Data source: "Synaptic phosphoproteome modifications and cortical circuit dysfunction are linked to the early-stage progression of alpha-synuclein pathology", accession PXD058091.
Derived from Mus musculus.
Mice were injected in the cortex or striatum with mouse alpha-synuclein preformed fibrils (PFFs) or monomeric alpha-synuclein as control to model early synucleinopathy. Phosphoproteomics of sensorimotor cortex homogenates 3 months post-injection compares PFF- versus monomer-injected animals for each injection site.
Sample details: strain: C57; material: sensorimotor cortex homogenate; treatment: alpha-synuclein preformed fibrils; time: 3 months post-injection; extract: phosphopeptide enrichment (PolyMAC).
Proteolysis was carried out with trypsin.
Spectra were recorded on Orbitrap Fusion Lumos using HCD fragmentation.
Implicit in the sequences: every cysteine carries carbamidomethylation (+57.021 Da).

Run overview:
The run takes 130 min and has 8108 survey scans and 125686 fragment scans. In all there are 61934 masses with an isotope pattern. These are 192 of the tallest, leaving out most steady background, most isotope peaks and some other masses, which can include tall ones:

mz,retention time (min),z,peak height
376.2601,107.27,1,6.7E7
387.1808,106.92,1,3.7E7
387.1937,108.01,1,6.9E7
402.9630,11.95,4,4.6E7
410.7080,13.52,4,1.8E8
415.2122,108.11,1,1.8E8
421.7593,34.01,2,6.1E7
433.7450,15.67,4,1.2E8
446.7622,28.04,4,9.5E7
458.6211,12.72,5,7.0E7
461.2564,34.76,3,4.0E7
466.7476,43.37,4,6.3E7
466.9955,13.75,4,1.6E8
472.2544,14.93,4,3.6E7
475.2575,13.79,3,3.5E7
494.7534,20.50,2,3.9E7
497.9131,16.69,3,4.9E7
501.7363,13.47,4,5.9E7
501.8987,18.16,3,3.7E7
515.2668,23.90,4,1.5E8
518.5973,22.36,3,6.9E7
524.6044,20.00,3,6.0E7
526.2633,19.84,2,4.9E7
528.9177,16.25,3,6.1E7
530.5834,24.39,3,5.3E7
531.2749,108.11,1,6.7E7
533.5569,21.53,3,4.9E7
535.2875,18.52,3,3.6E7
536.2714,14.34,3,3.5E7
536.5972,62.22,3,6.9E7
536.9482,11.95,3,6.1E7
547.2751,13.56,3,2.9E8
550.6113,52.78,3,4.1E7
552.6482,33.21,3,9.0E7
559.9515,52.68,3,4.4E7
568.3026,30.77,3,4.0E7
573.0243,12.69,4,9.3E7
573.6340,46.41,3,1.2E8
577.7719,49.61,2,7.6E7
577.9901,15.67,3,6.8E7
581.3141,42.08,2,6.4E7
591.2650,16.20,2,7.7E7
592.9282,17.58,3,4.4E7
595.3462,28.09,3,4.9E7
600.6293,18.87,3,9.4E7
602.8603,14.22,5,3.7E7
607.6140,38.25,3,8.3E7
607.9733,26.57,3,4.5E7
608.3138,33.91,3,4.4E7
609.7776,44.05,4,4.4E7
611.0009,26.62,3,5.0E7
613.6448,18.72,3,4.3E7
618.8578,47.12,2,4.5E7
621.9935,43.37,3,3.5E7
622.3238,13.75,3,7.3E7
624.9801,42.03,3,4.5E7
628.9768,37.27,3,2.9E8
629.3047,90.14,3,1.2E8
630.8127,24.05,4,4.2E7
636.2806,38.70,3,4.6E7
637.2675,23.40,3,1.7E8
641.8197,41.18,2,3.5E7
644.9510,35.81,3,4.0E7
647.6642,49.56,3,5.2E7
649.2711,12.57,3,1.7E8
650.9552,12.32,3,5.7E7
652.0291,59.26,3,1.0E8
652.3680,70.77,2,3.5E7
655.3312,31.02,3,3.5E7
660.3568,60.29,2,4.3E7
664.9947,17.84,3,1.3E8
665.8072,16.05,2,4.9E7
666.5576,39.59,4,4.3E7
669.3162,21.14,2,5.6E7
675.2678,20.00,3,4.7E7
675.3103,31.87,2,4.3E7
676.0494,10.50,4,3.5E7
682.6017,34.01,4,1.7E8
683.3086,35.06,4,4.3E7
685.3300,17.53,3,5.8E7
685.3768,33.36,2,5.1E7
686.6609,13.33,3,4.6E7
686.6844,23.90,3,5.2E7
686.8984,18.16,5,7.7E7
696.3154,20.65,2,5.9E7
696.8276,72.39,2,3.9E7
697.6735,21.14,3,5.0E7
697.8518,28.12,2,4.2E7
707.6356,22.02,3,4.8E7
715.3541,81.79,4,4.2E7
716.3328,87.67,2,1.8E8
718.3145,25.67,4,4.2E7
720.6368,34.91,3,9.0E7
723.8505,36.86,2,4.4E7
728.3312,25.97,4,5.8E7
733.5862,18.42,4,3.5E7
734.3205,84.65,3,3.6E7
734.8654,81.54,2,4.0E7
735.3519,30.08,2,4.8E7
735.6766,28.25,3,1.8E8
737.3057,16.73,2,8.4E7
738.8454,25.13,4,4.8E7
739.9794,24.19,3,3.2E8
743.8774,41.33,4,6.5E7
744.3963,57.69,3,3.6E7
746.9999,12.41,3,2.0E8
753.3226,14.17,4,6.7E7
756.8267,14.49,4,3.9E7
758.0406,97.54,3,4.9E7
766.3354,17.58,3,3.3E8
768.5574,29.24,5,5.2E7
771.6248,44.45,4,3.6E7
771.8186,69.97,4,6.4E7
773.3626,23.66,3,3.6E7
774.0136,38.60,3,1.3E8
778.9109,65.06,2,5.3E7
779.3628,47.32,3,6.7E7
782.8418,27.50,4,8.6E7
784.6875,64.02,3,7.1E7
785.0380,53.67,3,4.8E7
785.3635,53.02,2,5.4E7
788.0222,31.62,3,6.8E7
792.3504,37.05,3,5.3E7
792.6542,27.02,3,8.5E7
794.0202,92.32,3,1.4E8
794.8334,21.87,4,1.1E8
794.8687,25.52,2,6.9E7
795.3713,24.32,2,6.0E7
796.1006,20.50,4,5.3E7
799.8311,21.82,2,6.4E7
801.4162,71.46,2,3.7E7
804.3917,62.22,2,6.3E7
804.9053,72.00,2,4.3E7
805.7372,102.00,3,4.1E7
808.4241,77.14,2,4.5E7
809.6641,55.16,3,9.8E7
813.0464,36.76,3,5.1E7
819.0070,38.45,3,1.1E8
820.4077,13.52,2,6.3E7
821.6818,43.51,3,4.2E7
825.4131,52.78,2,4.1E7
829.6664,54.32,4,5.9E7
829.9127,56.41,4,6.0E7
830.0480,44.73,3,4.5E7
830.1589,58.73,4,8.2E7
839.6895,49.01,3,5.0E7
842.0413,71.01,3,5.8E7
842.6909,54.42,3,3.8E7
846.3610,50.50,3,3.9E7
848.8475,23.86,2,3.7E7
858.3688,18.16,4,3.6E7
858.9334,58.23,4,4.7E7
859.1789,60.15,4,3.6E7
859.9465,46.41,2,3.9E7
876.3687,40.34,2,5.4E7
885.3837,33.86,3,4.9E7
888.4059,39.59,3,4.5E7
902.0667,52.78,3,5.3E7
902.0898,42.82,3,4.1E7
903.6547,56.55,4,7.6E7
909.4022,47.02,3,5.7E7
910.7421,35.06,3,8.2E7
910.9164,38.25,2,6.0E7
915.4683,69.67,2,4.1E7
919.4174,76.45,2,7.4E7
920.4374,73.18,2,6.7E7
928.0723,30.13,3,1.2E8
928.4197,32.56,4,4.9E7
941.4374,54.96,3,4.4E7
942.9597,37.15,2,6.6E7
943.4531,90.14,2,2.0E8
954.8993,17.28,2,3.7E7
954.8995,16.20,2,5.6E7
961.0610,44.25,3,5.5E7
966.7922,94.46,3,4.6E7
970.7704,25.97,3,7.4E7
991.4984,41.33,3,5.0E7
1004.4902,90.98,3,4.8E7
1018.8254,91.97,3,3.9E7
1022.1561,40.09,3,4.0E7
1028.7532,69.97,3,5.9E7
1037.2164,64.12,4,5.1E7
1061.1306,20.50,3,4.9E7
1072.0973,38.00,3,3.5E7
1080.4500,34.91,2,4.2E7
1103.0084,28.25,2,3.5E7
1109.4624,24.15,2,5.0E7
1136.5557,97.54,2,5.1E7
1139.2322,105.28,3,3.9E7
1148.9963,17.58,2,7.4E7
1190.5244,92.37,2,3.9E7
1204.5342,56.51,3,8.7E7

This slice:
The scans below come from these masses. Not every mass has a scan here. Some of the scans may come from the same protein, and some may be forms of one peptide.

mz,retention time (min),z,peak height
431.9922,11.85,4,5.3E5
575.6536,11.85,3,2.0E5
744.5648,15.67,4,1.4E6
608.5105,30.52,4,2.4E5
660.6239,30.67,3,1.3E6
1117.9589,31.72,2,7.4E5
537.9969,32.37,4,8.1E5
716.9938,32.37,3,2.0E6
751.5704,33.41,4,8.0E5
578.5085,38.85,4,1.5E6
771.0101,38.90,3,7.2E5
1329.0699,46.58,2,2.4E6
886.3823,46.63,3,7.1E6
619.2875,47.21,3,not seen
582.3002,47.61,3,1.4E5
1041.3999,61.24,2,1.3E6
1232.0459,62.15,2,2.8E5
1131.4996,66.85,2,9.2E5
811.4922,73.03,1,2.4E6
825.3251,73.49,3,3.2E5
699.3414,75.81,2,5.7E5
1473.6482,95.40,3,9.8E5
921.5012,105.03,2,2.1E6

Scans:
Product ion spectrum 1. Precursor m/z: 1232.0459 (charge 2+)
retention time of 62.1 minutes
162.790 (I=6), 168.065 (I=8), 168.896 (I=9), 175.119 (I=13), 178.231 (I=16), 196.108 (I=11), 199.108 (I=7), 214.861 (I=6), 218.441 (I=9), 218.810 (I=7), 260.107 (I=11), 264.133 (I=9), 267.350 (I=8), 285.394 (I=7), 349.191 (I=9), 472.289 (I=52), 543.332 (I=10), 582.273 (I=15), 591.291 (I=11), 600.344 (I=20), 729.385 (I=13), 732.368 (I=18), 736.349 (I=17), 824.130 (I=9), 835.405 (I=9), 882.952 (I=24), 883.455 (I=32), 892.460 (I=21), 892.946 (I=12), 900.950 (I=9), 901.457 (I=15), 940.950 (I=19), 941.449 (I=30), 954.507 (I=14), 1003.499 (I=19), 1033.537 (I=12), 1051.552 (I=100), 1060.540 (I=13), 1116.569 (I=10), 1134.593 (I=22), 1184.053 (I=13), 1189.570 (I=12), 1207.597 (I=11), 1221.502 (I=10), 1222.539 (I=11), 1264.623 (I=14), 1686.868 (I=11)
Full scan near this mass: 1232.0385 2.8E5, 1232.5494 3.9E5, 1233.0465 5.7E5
Sequence: VCVGS[Phospho]PPGPGLGSS[Phospho]PPGAEGAPSLR [fairly confident]; VCVGS[Phospho]PPGPGLGS[Phospho]SPPGAEGAPSLR [doubtful]
These differ only in where the modification sits.
From: Serine/threonine-protein kinase ULK2 (Ulk2, Q9QY01)
Identified fragments for the leading candidate:
ion	m/z
y1	175.12
b2	260.11
y4	472.29
y5	543.33
b6-H3PO4	582.27
y6	600.34
y7	729.39
b8-H3PO4	736.35
y20²⁺	940.95
y20²⁺ M+1	941.45
y10	954.51
b11-H3PO4	1003.50
y11-H2O	1033.54
y11	1051.55
y13-H3PO4	1207.60
y14-H3PO4	1264.62

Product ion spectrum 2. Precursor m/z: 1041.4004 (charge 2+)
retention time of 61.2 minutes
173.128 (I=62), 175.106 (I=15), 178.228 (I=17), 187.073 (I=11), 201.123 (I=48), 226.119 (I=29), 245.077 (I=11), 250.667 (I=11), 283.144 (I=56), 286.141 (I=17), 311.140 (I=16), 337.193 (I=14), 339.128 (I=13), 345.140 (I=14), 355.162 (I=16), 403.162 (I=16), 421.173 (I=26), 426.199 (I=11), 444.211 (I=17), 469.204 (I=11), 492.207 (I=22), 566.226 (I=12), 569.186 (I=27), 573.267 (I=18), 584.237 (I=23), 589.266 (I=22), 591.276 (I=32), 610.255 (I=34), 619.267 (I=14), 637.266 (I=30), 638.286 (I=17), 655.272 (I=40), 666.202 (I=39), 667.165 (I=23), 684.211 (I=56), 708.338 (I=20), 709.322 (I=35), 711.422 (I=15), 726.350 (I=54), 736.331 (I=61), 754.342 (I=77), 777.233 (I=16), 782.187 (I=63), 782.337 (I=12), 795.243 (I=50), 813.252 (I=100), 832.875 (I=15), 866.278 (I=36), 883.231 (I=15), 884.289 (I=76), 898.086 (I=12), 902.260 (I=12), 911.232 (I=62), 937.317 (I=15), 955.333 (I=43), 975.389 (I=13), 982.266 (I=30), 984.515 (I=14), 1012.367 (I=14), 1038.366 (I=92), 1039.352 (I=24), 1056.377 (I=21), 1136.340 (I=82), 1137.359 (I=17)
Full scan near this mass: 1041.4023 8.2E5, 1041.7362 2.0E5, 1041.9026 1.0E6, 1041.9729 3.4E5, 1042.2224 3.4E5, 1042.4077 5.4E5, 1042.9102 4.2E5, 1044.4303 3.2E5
Sequence: YFGTDAVPDGS[Phospho]DDDEAATVG [leaning]; YFGTDAVPDGSDDDEAAT[Phospho]VG [doubtful]
These differ only in where the modification sits.
From: Uridine-cytidine kinase-like 1 (Uckl1, Q91YL3)
Identified fragments for the leading candidate:
ion	m/z
y2	175.11
a2	283.14
b2	311.14
b4	469.20
b5-H2O	566.23
b5	584.24
b6-H2O	637.27
b6	655.27
a7	726.35
b7-H2O	736.33
b7	754.34

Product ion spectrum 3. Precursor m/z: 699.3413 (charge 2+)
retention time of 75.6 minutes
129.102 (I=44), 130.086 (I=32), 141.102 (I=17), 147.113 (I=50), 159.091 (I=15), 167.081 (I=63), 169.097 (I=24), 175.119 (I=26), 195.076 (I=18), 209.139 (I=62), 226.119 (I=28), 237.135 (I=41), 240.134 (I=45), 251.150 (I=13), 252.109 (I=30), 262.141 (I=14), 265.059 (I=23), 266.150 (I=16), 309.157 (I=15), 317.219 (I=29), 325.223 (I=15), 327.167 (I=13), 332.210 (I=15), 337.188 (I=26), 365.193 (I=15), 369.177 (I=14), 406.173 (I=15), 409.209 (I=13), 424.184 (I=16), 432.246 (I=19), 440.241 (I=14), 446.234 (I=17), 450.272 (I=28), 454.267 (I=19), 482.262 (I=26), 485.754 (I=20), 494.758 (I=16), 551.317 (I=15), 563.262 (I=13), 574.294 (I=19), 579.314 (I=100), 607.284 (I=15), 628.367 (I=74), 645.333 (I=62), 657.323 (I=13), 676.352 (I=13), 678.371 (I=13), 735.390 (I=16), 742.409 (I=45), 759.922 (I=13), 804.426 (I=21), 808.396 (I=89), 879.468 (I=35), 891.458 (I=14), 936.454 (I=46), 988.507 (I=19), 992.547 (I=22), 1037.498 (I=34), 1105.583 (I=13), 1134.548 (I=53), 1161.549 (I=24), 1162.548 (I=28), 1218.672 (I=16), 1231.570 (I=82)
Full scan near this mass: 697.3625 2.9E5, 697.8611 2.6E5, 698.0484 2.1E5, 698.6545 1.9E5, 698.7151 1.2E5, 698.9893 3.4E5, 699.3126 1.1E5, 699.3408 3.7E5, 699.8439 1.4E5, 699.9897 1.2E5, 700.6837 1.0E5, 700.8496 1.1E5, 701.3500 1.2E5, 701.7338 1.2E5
Sequence: HVLFEDTFFDK [fairly confident]
From: Synaptic vesicle glycoprotein 2B (Sv2b, Q8BG39)
Identified fragments:
ion	m/z
y1-H2O	129.10
y1-NH3	130.09
y1	147.11
a2	209.14
b2	237.14
y2	262.14
b3-H2O	332.21
y3	409.21
y5	657.32
y9	1161.55
y9 M+1	1162.55

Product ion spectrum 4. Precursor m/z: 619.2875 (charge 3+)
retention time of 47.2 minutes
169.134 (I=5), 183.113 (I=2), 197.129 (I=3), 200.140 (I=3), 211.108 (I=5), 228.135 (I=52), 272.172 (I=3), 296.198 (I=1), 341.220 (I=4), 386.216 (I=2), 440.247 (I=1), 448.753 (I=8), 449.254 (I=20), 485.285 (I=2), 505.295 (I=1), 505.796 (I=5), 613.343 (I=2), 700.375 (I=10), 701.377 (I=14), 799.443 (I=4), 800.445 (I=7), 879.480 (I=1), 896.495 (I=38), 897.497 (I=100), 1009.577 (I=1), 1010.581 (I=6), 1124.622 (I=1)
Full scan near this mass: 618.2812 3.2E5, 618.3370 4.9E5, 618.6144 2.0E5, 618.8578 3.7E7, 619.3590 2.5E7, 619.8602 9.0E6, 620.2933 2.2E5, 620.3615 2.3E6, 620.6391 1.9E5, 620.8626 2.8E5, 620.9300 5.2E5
Sequence: QVNIVGT[Phospho]S[Phospho]PPSQPSRK with an M+1 precursor [doubtful]; QVN[Deamidated]IVGT[Phospho]S[Phospho]PPSQPSRK [doubtful]
The extra dalton could be deamidation or an isotope peak.
From: Protein sidekick-2 (Sdk2, Q6V4S5), if the peptide is right
Identified fragments for the leading candidate:
ion	m/z
a2	200.14
b2-NH3	211.11
b2	228.14
y8²⁺	448.75
y8²⁺ M+1	449.25
y7	799.44
y7 M+1	800.45
y8-NH3	879.48
y8	896.50
y8 M+1	897.50

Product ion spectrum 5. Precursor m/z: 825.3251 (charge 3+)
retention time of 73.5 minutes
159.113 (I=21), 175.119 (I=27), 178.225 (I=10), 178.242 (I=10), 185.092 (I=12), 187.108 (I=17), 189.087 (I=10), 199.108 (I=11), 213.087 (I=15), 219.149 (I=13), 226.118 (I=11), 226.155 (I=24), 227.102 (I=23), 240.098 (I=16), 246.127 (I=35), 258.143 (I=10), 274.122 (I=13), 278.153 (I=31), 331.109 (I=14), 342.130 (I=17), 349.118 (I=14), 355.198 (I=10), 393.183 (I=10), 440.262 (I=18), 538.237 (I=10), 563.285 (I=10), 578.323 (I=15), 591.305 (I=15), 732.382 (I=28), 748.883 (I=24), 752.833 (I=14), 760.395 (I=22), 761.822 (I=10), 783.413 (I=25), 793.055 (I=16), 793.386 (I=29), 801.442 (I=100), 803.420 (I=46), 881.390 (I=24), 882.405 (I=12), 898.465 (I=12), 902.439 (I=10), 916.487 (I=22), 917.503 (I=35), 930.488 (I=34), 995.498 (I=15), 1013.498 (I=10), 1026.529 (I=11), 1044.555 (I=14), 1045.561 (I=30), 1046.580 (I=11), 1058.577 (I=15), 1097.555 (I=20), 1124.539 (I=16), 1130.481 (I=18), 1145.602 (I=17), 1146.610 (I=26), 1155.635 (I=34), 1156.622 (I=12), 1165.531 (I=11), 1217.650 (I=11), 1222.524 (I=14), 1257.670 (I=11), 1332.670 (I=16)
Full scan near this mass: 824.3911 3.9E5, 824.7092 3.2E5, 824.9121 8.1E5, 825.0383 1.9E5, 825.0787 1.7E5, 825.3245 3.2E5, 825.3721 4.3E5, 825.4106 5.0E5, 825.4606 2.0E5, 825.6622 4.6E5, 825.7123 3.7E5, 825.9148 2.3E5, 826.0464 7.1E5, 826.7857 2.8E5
Sequence: TSCLYNDPEMS[Phospho]SMEKDIDMK [tentative]; TSCLYNDPEMSS[Phospho]MEKDIDMK [tentative]
These differ only in where the modification sits.
From: Protein prune homolog 2 (Prune2, Q52KR3)
Identified fragments for the leading candidate:
ion	m/z
b2	189.09
y2	278.15
b3-H2O	331.11
b3	349.12
y3	393.18
y13-H3PO4²⁺	761.82
y10-H3PO4	1165.53
Probably mixed in: SVMDATQIAGLNCLR (2+, m/z 824.91): y1 175.12, b2 187.11, y6 732.38, y7 803.42, y9 1044.56, y10 1145.60

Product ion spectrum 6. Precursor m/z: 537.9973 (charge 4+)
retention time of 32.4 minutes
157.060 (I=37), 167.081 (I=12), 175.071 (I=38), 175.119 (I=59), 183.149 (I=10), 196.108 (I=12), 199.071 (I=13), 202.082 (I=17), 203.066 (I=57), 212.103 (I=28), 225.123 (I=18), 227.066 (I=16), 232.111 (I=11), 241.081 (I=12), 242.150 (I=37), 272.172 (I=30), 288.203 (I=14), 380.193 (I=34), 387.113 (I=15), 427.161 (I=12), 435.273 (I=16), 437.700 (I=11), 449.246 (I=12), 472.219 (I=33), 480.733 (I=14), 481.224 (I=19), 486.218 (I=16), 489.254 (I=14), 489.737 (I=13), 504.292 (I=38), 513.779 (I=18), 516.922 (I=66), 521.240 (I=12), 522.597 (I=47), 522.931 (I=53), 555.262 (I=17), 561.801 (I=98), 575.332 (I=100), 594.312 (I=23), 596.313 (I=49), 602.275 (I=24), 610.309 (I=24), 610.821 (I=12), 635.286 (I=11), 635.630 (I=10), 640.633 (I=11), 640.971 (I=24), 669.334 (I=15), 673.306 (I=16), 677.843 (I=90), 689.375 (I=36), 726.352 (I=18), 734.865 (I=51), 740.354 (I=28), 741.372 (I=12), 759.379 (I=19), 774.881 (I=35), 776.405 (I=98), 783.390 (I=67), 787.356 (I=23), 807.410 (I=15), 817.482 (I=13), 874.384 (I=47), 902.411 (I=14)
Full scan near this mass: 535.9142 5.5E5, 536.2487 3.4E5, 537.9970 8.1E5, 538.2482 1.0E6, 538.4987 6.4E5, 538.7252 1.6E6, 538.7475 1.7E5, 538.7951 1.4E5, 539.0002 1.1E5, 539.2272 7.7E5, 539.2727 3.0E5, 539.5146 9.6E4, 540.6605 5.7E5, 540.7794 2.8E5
Sequence: LQEDPNYS[Phospho]PQRFPNAHR [confident]
From: Large proline-rich protein BAG6 (Bag6, Q9Z1R2)
Identified fragments:
ion	m/z
y1	175.12
b2-NH3	225.12
b2	242.15
y7²⁺	449.25
b4	486.22
y13³⁺	555.26
y9²⁺	561.80
y5	594.31
y10-H3PO4²⁺	596.31
y11-H3PO4²⁺	677.84
y12-H3PO4²⁺	734.87
y6	741.37
y13-H3PO4²⁺	783.39

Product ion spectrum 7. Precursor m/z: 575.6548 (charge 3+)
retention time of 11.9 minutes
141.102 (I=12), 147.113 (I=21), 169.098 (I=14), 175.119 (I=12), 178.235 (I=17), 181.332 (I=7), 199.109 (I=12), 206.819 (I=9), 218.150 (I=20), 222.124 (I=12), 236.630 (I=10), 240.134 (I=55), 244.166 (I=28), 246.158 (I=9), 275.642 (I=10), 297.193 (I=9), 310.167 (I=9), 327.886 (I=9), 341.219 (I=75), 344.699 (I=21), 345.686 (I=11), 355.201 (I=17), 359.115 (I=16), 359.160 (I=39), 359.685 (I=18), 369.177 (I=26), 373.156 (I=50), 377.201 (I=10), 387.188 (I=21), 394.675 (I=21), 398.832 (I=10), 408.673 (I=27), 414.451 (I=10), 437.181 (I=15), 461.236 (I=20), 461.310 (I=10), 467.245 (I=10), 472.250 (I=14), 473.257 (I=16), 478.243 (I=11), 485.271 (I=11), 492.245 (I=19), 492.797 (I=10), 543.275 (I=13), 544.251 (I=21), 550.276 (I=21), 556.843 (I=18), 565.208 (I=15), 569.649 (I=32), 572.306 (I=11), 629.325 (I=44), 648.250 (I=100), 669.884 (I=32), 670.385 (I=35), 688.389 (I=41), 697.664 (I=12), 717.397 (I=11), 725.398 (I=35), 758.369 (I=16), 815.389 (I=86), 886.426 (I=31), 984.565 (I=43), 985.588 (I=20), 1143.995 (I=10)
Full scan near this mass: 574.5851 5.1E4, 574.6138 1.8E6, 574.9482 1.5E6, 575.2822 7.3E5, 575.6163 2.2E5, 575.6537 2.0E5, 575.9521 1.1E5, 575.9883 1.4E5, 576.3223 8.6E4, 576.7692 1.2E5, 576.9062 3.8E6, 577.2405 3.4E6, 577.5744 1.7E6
Sequence: EKEPEKPAKPLTTEK [confident]
From: Stromal membrane-associated protein 1 (Smap1, Q91VZ6)
Identified fragments:
ion	m/z
y1	147.11
b2-H2O	240.13
int KPA	297.19
y6²⁺	344.70
int KEP	355.20
b3-H2O	369.18
y3	377.20
b3	387.19
y4	478.24
y9²⁺	492.80
y10²⁺	556.84
precursor-H2O³⁺	569.65
y12²⁺	669.88
y6-H2O	670.39
y6	688.39
b13²⁺	725.40
y9	984.57

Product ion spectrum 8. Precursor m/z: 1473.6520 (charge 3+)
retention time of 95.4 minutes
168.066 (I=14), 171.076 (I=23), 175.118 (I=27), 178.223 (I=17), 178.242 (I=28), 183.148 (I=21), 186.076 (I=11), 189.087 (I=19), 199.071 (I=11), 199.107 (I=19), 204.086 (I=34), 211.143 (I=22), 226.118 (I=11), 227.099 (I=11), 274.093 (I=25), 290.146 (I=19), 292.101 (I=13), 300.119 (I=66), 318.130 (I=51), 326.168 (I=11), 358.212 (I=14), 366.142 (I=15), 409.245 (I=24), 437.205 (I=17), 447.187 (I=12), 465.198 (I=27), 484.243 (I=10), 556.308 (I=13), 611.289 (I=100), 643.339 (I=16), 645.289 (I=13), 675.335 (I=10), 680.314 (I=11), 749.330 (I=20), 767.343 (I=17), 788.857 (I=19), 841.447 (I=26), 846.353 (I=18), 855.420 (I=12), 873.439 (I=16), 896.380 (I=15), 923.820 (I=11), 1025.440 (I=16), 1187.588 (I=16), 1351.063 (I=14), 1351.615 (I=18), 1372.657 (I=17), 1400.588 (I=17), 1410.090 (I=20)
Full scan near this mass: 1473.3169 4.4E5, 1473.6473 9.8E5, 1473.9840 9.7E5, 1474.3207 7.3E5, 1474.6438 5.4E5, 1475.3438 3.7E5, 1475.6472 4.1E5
Sequence: TSEFPTPLFSGPLEPVACGSVISEGS[Phospho]PLTEQEESS[Phospho]PSHDR with an M+1 precursor [doubtful]; TSEFPTPLFS[Phospho]GPLEPVACGSVISEGSPLTEQEESS[Phospho]PSHDR with an M+1 precursor [doubtful]; TSEFPT[Phospho]PLFSGPLEPVACGSVISEGSPLTEQEESS[Phospho]PSHDR with an M+1 precursor [doubtful]; TSEFPTPLFSGPLEPVACGSVIS[Phospho]EGSPLTEQEESS[Phospho]PSHDR with an M+1 precursor [doubtful]
These differ only in where the modification sits.
From: SRSF protein kinase 2 (Srpk2, O54781), if the peptide is right
Identified fragments for the leading candidate:
ion	m/z
b2-H2O	171.08
y1	175.12
int PL-CO	183.15
b2	189.09
int PT	199.11
int PL	211.14
y2	290.15
b3-H2O	300.12
b3	318.13
int EPV	326.17
int PLF	358.21
int PTPL	409.25
a4	437.21
b4-H2O	447.19
b4	465.20
y5	611.29
b6-H2O	645.29
y6-H3PO4	680.31
y7-H3PO4	767.34
y14²⁺	846.35
b8-H2O	855.42
b8	873.44
y8-H3PO4	896.38

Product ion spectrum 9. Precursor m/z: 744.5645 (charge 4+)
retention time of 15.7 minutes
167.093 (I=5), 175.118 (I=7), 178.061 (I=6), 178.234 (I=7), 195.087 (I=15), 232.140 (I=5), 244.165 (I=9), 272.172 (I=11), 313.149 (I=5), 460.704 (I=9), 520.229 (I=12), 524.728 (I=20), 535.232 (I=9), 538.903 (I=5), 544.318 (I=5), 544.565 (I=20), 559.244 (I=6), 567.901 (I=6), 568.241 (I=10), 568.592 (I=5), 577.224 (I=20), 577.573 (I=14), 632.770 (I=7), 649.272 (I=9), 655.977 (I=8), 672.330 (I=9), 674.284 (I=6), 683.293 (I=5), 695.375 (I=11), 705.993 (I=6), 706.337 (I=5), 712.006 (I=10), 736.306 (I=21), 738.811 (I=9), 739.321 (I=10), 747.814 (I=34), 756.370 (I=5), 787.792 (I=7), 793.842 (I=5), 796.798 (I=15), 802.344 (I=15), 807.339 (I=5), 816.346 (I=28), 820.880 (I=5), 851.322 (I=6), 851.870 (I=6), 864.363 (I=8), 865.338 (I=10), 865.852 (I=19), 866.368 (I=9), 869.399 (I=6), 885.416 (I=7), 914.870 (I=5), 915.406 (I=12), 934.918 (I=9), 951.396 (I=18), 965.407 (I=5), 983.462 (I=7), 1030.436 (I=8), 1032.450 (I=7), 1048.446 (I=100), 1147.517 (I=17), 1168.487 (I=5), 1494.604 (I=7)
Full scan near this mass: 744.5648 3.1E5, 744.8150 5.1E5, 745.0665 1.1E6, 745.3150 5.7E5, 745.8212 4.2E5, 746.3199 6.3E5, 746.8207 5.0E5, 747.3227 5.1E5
Sequence: AES[Phospho]GRNHGESQETEHVVPSQSECQGR [fairly confident]; AESGRNHGES[Phospho]QETEHVVPSQSECQGR [doubtful]
These differ only in where the modification sits.
From: Protein FAM13C (Fam13c, Q9DBR2)
Identified fragments for the leading candidate:
ion	m/z
int HG-CO	167.09
y1	175.12
int HG	195.09
y2	232.14
int PSQ	313.15
b9-H3PO4²⁺	460.70
y4	520.23
y9²⁺	524.73
b11-H3PO4²⁺	568.24
b15³⁺	577.22
b12-H3PO4²⁺	632.77
y5	649.27
b13-H3PO4²⁺	683.29
y6	736.31
b14-H3PO4²⁺	747.81
b14-H2O²⁺	787.79
b14²⁺	796.80
b15-H3PO4²⁺	816.35
y7	864.36
b15²⁺	865.34
b16²⁺	914.87
b17-H3PO4²⁺	915.41
y8	951.40
y9-H2O	1030.44
y9	1048.45
y10	1147.52

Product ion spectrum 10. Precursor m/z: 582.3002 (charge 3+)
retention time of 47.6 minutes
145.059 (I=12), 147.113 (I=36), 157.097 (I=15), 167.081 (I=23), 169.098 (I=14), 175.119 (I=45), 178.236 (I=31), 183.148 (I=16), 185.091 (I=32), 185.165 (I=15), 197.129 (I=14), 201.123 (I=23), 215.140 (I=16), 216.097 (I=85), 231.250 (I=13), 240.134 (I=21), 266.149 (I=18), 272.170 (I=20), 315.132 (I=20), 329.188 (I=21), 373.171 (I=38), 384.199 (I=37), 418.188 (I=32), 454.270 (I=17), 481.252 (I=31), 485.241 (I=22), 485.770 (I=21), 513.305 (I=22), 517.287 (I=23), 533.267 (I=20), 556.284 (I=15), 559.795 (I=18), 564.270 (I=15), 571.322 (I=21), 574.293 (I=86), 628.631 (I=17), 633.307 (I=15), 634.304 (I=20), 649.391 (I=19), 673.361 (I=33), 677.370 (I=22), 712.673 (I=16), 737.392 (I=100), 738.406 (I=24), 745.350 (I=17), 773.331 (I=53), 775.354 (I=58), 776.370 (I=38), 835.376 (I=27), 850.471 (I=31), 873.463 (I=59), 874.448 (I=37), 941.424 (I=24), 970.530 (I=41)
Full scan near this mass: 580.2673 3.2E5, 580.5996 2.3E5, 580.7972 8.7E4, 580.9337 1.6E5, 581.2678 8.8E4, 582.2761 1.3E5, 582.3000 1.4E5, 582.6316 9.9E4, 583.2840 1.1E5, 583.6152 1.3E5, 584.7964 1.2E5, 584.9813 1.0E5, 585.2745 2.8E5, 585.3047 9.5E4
Sequence: SRAS[Phospho]PPVPSLVGTSGPR [fairly confident]; S[Phospho]RASPPVPSLVGTSGPR [doubtful]
These differ only in where the modification sits.
From: Delphilin (Grid2ip, Q0QWG9)
Identified fragments for the leading candidate:
ion	m/z
y1	175.12
y2	272.17
y3	329.19
b4-H3PO4	384.20
b5-H3PO4	481.25
y10²⁺	485.77
y6-H2O	556.28
y6	574.29
y7	673.36
b7-H3PO4	677.37
b7	775.35
y9	873.46
b9-H2O	941.42
y10	970.53

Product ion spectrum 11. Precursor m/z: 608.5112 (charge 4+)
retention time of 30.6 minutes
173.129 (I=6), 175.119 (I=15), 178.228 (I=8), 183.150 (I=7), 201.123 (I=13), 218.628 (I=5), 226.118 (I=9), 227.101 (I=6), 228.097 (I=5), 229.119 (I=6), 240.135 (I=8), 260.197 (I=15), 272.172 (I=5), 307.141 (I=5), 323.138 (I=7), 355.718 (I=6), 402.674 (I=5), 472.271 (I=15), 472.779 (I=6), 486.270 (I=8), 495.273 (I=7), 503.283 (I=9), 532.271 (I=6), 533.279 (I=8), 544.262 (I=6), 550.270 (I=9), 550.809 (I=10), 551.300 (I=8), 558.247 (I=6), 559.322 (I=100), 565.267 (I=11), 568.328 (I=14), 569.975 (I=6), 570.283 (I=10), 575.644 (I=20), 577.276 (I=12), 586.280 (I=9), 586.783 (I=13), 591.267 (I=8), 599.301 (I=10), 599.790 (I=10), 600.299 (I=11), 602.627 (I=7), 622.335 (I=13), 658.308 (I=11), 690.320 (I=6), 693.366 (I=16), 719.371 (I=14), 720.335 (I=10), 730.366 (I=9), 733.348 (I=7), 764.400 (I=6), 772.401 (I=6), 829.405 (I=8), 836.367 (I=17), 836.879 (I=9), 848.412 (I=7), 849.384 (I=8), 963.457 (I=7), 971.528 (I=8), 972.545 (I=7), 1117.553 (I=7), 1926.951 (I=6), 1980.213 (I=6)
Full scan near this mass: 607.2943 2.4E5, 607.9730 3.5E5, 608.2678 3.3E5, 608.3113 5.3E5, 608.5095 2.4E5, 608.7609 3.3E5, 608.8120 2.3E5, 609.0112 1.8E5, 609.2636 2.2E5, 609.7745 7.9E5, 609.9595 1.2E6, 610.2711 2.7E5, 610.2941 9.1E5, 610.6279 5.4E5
Sequence: KMVSSEGS[Phospho]TESEHLEGMEAGQK [tentative]; KMVSSEGST[Phospho]ESEHLEGMEAGQK [doubtful]
These differ only in where the modification sits.
From: Liprin-alpha-2 (Ppfia2, Q8BSS9)
Identified fragments for the leading candidate:
ion	m/z
y5	532.27
b5	533.28
y10²⁺	550.27
y12²⁺	658.31
y7	720.34
y16-H3PO4²⁺	836.37
y8	849.38

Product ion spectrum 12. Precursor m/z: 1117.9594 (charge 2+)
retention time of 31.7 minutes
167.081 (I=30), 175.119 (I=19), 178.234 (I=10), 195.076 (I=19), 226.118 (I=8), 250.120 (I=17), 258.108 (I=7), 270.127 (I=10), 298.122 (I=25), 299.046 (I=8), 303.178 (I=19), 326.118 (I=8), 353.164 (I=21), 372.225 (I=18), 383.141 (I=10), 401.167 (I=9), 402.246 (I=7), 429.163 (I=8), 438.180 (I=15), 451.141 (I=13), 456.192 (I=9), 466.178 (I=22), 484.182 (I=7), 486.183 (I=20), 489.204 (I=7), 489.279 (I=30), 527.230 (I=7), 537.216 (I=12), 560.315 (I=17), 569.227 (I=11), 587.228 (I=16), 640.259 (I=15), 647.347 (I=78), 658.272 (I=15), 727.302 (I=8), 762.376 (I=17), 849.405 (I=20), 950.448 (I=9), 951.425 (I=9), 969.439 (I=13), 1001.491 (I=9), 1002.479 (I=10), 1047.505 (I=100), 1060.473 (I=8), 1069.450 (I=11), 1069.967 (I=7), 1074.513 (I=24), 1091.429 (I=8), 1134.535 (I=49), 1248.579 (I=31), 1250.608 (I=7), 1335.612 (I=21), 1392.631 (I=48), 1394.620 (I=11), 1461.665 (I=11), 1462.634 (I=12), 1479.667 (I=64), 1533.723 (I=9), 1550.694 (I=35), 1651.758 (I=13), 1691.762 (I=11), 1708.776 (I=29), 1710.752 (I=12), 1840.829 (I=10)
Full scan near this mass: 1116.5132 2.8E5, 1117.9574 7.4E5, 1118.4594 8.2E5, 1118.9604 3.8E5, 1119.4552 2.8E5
Sequence: MS[Phospho]PMGTASGSNSPTSDSASVQR [confident]
From: AN1-type zinc finger protein 5 (Zfand5, O88878)
Identified fragments:
ion	m/z
y1	175.12
b3-H3PO4	298.12
b2	299.05
y2	303.18
int PTSD	401.17
y3	402.25
b4-H3PO4	429.16
b5-H3PO4	486.18
y4	489.28
y5	560.32
b6-H3PO4	587.23
y6	647.35
b7-H3PO4	658.27
y7	762.38
y8	849.41
y9	950.45
y10	1047.51
y11	1134.54
y12	1248.58
y13	1335.61
y14	1392.63
y15-H2O	1461.67
y15-NH3	1462.63
y15	1479.67
y16	1550.69
y17	1651.76
y18	1708.78

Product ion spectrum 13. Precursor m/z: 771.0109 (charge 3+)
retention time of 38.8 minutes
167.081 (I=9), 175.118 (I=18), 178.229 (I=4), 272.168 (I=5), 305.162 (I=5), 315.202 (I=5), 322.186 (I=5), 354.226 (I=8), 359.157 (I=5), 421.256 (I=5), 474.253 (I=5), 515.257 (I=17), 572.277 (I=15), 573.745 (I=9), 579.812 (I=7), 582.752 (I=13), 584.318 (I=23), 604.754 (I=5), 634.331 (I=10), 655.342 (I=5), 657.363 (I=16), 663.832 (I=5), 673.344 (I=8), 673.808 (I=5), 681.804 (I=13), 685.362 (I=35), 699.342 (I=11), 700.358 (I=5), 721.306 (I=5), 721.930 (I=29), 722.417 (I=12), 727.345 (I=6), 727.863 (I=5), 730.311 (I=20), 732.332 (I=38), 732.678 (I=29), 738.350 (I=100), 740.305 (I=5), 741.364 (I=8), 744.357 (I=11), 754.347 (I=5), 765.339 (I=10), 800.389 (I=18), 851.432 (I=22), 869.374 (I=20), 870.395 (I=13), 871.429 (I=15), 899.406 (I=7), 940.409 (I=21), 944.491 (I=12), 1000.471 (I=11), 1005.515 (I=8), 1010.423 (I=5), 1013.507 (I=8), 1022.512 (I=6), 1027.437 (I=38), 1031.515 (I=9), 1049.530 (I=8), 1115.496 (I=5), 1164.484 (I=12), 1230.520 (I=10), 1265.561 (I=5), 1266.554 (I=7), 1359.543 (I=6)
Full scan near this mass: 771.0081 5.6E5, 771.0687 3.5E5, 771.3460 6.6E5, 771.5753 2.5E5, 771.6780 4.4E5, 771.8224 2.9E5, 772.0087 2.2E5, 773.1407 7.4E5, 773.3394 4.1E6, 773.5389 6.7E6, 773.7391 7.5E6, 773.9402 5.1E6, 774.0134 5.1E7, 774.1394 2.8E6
Sequence: GS[Phospho]RVN[Deamidated]GLPSPTHSAHCSFYR [fairly confident]
From: Serine/threonine-protein kinase DCLK1 (Dclk1, Q9JLM8)
Identified fragments:
ion	m/z
y1	175.12
y4	572.28
y9-H2O²⁺	573.75
y9²⁺	582.75
y11²⁺	681.80
precursor-H3PO4³⁺	738.35
b15-H3PO4²⁺	741.36
b7	765.34
b9-H3PO4	851.43
y6	869.37
y7	940.41
y8-NH3	1010.42
y8	1027.44
b11-H3PO4	1049.53
y9	1164.48
y10	1265.56
b12-H2O	1266.55

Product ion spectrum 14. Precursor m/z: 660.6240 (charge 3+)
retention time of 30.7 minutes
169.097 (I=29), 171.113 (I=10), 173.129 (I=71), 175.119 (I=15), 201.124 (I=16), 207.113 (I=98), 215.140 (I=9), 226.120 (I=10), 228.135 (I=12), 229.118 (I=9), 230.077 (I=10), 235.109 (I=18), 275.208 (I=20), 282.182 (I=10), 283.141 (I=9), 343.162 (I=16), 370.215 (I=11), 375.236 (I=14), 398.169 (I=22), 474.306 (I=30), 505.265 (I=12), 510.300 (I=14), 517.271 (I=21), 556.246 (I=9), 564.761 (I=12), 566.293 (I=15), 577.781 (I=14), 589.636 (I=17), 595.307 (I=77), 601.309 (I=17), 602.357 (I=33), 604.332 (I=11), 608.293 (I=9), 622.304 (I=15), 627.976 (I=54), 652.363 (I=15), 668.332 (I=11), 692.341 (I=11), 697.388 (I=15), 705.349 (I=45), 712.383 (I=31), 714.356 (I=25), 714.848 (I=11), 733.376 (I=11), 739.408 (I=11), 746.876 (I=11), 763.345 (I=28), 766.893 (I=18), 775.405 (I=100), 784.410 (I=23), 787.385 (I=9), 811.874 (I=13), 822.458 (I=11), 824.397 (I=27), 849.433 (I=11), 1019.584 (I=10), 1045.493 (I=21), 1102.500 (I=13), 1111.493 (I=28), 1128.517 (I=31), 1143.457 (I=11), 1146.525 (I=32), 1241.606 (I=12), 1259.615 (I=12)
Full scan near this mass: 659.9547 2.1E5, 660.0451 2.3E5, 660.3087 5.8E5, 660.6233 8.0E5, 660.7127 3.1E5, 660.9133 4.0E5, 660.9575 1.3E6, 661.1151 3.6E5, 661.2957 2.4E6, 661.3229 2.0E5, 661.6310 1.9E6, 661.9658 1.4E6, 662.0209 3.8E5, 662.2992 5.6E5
Sequence: SFGS[Phospho]PNRAYT[Phospho]HQVVTR [fairly confident]
From: Cyclin-dependent kinase 7 (Cdk7, Q03147)
Identified fragments:
ion	m/z
y1	175.12
a2	207.11
b2	235.11
y6²⁺	370.22
y3	375.24
y4	474.31
y5	602.36
y12-H3PO4²⁺	712.38
y7-H3PO4	822.46
y14-H3PO4²⁺	824.40
b10-H3PO4	1143.46

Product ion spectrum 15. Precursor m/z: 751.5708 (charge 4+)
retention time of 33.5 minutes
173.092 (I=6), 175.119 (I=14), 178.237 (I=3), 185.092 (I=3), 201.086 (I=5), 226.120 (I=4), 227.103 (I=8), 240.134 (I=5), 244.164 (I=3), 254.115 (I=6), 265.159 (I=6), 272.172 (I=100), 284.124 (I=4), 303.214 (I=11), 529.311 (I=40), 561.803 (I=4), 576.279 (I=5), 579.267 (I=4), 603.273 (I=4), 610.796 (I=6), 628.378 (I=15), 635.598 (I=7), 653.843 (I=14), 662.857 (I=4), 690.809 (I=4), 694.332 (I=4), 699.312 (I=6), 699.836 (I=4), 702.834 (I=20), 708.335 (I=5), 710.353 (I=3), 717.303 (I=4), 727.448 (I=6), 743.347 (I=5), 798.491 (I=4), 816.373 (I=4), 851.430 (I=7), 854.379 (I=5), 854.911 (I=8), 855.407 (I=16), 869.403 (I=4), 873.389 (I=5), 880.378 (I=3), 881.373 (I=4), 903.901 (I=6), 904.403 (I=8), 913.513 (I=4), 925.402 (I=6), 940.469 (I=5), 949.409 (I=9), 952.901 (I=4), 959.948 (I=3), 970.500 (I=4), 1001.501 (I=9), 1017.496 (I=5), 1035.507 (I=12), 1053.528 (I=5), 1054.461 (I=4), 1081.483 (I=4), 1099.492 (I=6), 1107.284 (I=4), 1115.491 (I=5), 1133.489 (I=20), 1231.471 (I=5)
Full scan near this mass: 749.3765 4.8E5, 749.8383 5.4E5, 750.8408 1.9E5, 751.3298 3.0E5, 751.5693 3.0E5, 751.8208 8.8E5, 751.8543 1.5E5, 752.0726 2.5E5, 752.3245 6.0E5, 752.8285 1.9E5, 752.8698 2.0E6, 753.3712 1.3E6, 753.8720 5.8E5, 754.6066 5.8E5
Sequence: EN[Deamidated]GKSEAVGPEPGS[Phospho]S[Phospho]GEETSDAVVPEKR [fairly confident]
From: Protein FAM13C (Fam13c, Q9DBR2)
Identified fragments:
ion	m/z
y1	175.12
y4²⁺	265.16
int GPE	284.12
y2	303.21
y4	529.31
y5	628.38
y17³⁺	635.60
b7	717.30
y6	727.45
y7	798.49
b8	816.37
b9	873.39
y17-H3PO4²⁺	903.90
y17-H3PO4²⁺ M+1	904.40
y8	913.51
b11-H2O	1081.48
b11	1099.49

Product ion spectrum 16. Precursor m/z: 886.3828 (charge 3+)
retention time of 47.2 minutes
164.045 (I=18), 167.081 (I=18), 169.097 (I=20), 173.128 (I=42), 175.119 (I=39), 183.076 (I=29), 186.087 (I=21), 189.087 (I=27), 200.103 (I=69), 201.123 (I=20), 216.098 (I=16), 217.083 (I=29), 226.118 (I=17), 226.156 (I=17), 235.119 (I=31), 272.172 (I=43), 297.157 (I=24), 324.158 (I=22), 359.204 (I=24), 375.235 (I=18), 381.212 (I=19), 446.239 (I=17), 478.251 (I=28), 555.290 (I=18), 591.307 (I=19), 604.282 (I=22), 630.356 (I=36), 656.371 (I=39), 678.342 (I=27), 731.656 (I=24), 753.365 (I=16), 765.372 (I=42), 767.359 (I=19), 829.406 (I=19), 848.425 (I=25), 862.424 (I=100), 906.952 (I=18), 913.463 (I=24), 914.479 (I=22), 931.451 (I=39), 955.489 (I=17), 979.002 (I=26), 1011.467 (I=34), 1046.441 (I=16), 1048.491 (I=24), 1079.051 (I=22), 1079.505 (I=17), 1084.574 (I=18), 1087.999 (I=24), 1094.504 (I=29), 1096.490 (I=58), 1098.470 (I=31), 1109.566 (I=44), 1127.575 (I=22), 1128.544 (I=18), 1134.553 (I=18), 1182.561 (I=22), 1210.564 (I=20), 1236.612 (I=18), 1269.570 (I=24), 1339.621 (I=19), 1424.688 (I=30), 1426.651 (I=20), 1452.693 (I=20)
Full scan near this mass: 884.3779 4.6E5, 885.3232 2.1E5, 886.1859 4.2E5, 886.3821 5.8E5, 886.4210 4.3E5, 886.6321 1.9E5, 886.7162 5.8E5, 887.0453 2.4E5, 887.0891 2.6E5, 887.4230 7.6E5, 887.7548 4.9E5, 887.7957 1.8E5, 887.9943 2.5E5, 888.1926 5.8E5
Sequence: AQPAPPELNSESEDYS[Phospho]PSSSETVR [confident]
From: Serine/threonine-protein kinase DCLK1 (Dclk1, Q9JLM8)
Identified fragments:
ion	m/z
y1	175.12
b2-NH3	183.08
b2	200.10
b3	297.16
int PPE	324.16
y3	375.24
y5	591.31
y6	678.34
y7	765.37
y8	862.42
y9-H3PO4	931.45
y10-H3PO4	1094.50
y20-H3PO4²⁺	1096.49
b11	1134.55

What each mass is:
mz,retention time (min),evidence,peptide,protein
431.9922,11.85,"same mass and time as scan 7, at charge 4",EKEPEKPAKPLTTEK,Smap1
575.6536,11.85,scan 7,EKEPEKPAKPLTTEK,Smap1
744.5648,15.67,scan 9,AES[Phospho]GRNHGESQETEHVVPSQSECQGR (site uncertain),Fam13c
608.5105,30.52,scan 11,KMVSSEGS[Phospho]TESEHLEGMEAGQK (site uncertain),Ppfia2
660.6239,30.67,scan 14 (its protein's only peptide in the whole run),SFGS[Phospho]PNRAYT[Phospho]HQVVTR,Cdk7 (rests on one peptide)
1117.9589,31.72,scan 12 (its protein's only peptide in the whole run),MS[Phospho]PMGTASGSNSPTSDSASVQR,Zfand5 (rests on one peptide)
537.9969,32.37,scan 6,LQEDPNYS[Phospho]PQRFPNAHR,Bag6
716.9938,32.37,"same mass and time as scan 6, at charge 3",LQEDPNYS[Phospho]PQRFPNAHR,Bag6
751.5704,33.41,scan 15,EN[Deamidated]GKSEAVGPEPGS[Phospho]S[Phospho]GEETSDAVVPEKR,Fam13c
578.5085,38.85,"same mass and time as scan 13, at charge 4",GS[Phospho]RVN[Deamidated]GLPSPTHSAHCSFYR,Dclk1
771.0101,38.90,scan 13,GS[Phospho]RVN[Deamidated]GLPSPTHSAHCSFYR,Dclk1
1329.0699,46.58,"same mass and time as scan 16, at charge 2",AQPAPPELNSESEDYS[Phospho]PSSSETVR,Dclk1
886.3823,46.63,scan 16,AQPAPPELNSESEDYS[Phospho]PSSSETVR,Dclk1
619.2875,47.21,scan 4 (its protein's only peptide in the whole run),QVNIVGT[Phospho]S[Phospho]PPSQPSRK with an M+1 precursor (only a guess),"Sdk2, if the peptide is right (rests on one peptide)"
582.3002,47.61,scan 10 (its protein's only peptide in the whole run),SRAS[Phospho]PPVPSLVGTSGPR (site uncertain),Grid2ip (rests on one peptide)
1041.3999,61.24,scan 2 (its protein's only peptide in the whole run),YFGTDAVPDGS[Phospho]DDDEAATVG (site uncertain),Uckl1 (rests on one peptide)
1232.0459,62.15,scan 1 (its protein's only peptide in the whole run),VCVGS[Phospho]PPGPGLGSS[Phospho]PPGAEGAPSLR (site uncertain),Ulk2 (rests on one peptide)
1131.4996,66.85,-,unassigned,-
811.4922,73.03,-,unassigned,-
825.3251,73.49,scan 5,TSCLYNDPEMS[Phospho]SMEKDIDMK (site uncertain),Prune2
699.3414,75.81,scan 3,HVLFEDTFFDK,Sv2b
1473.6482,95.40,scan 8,TSEFPTPLFSGPLEPVACGSVISEGS[Phospho]PLTEQEESS[Phospho]PSHDR with an M+1 precursor (only a guess),"Srpk2, if the peptide is right"
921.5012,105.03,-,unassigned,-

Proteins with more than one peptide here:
- Scans 9 and 15: 2 peptides of Protein FAM13C (Fam13c, Q9DBR2). These scans cover residues 97-122 and 392-419 of its 601 residues.
- Scans 13 and 16: 2 peptides of Serine/threonine-protein kinase DCLK1 (Dclk1, Q9JLM8). These scans cover residues 24-43 and 727-750 of its 756 residues.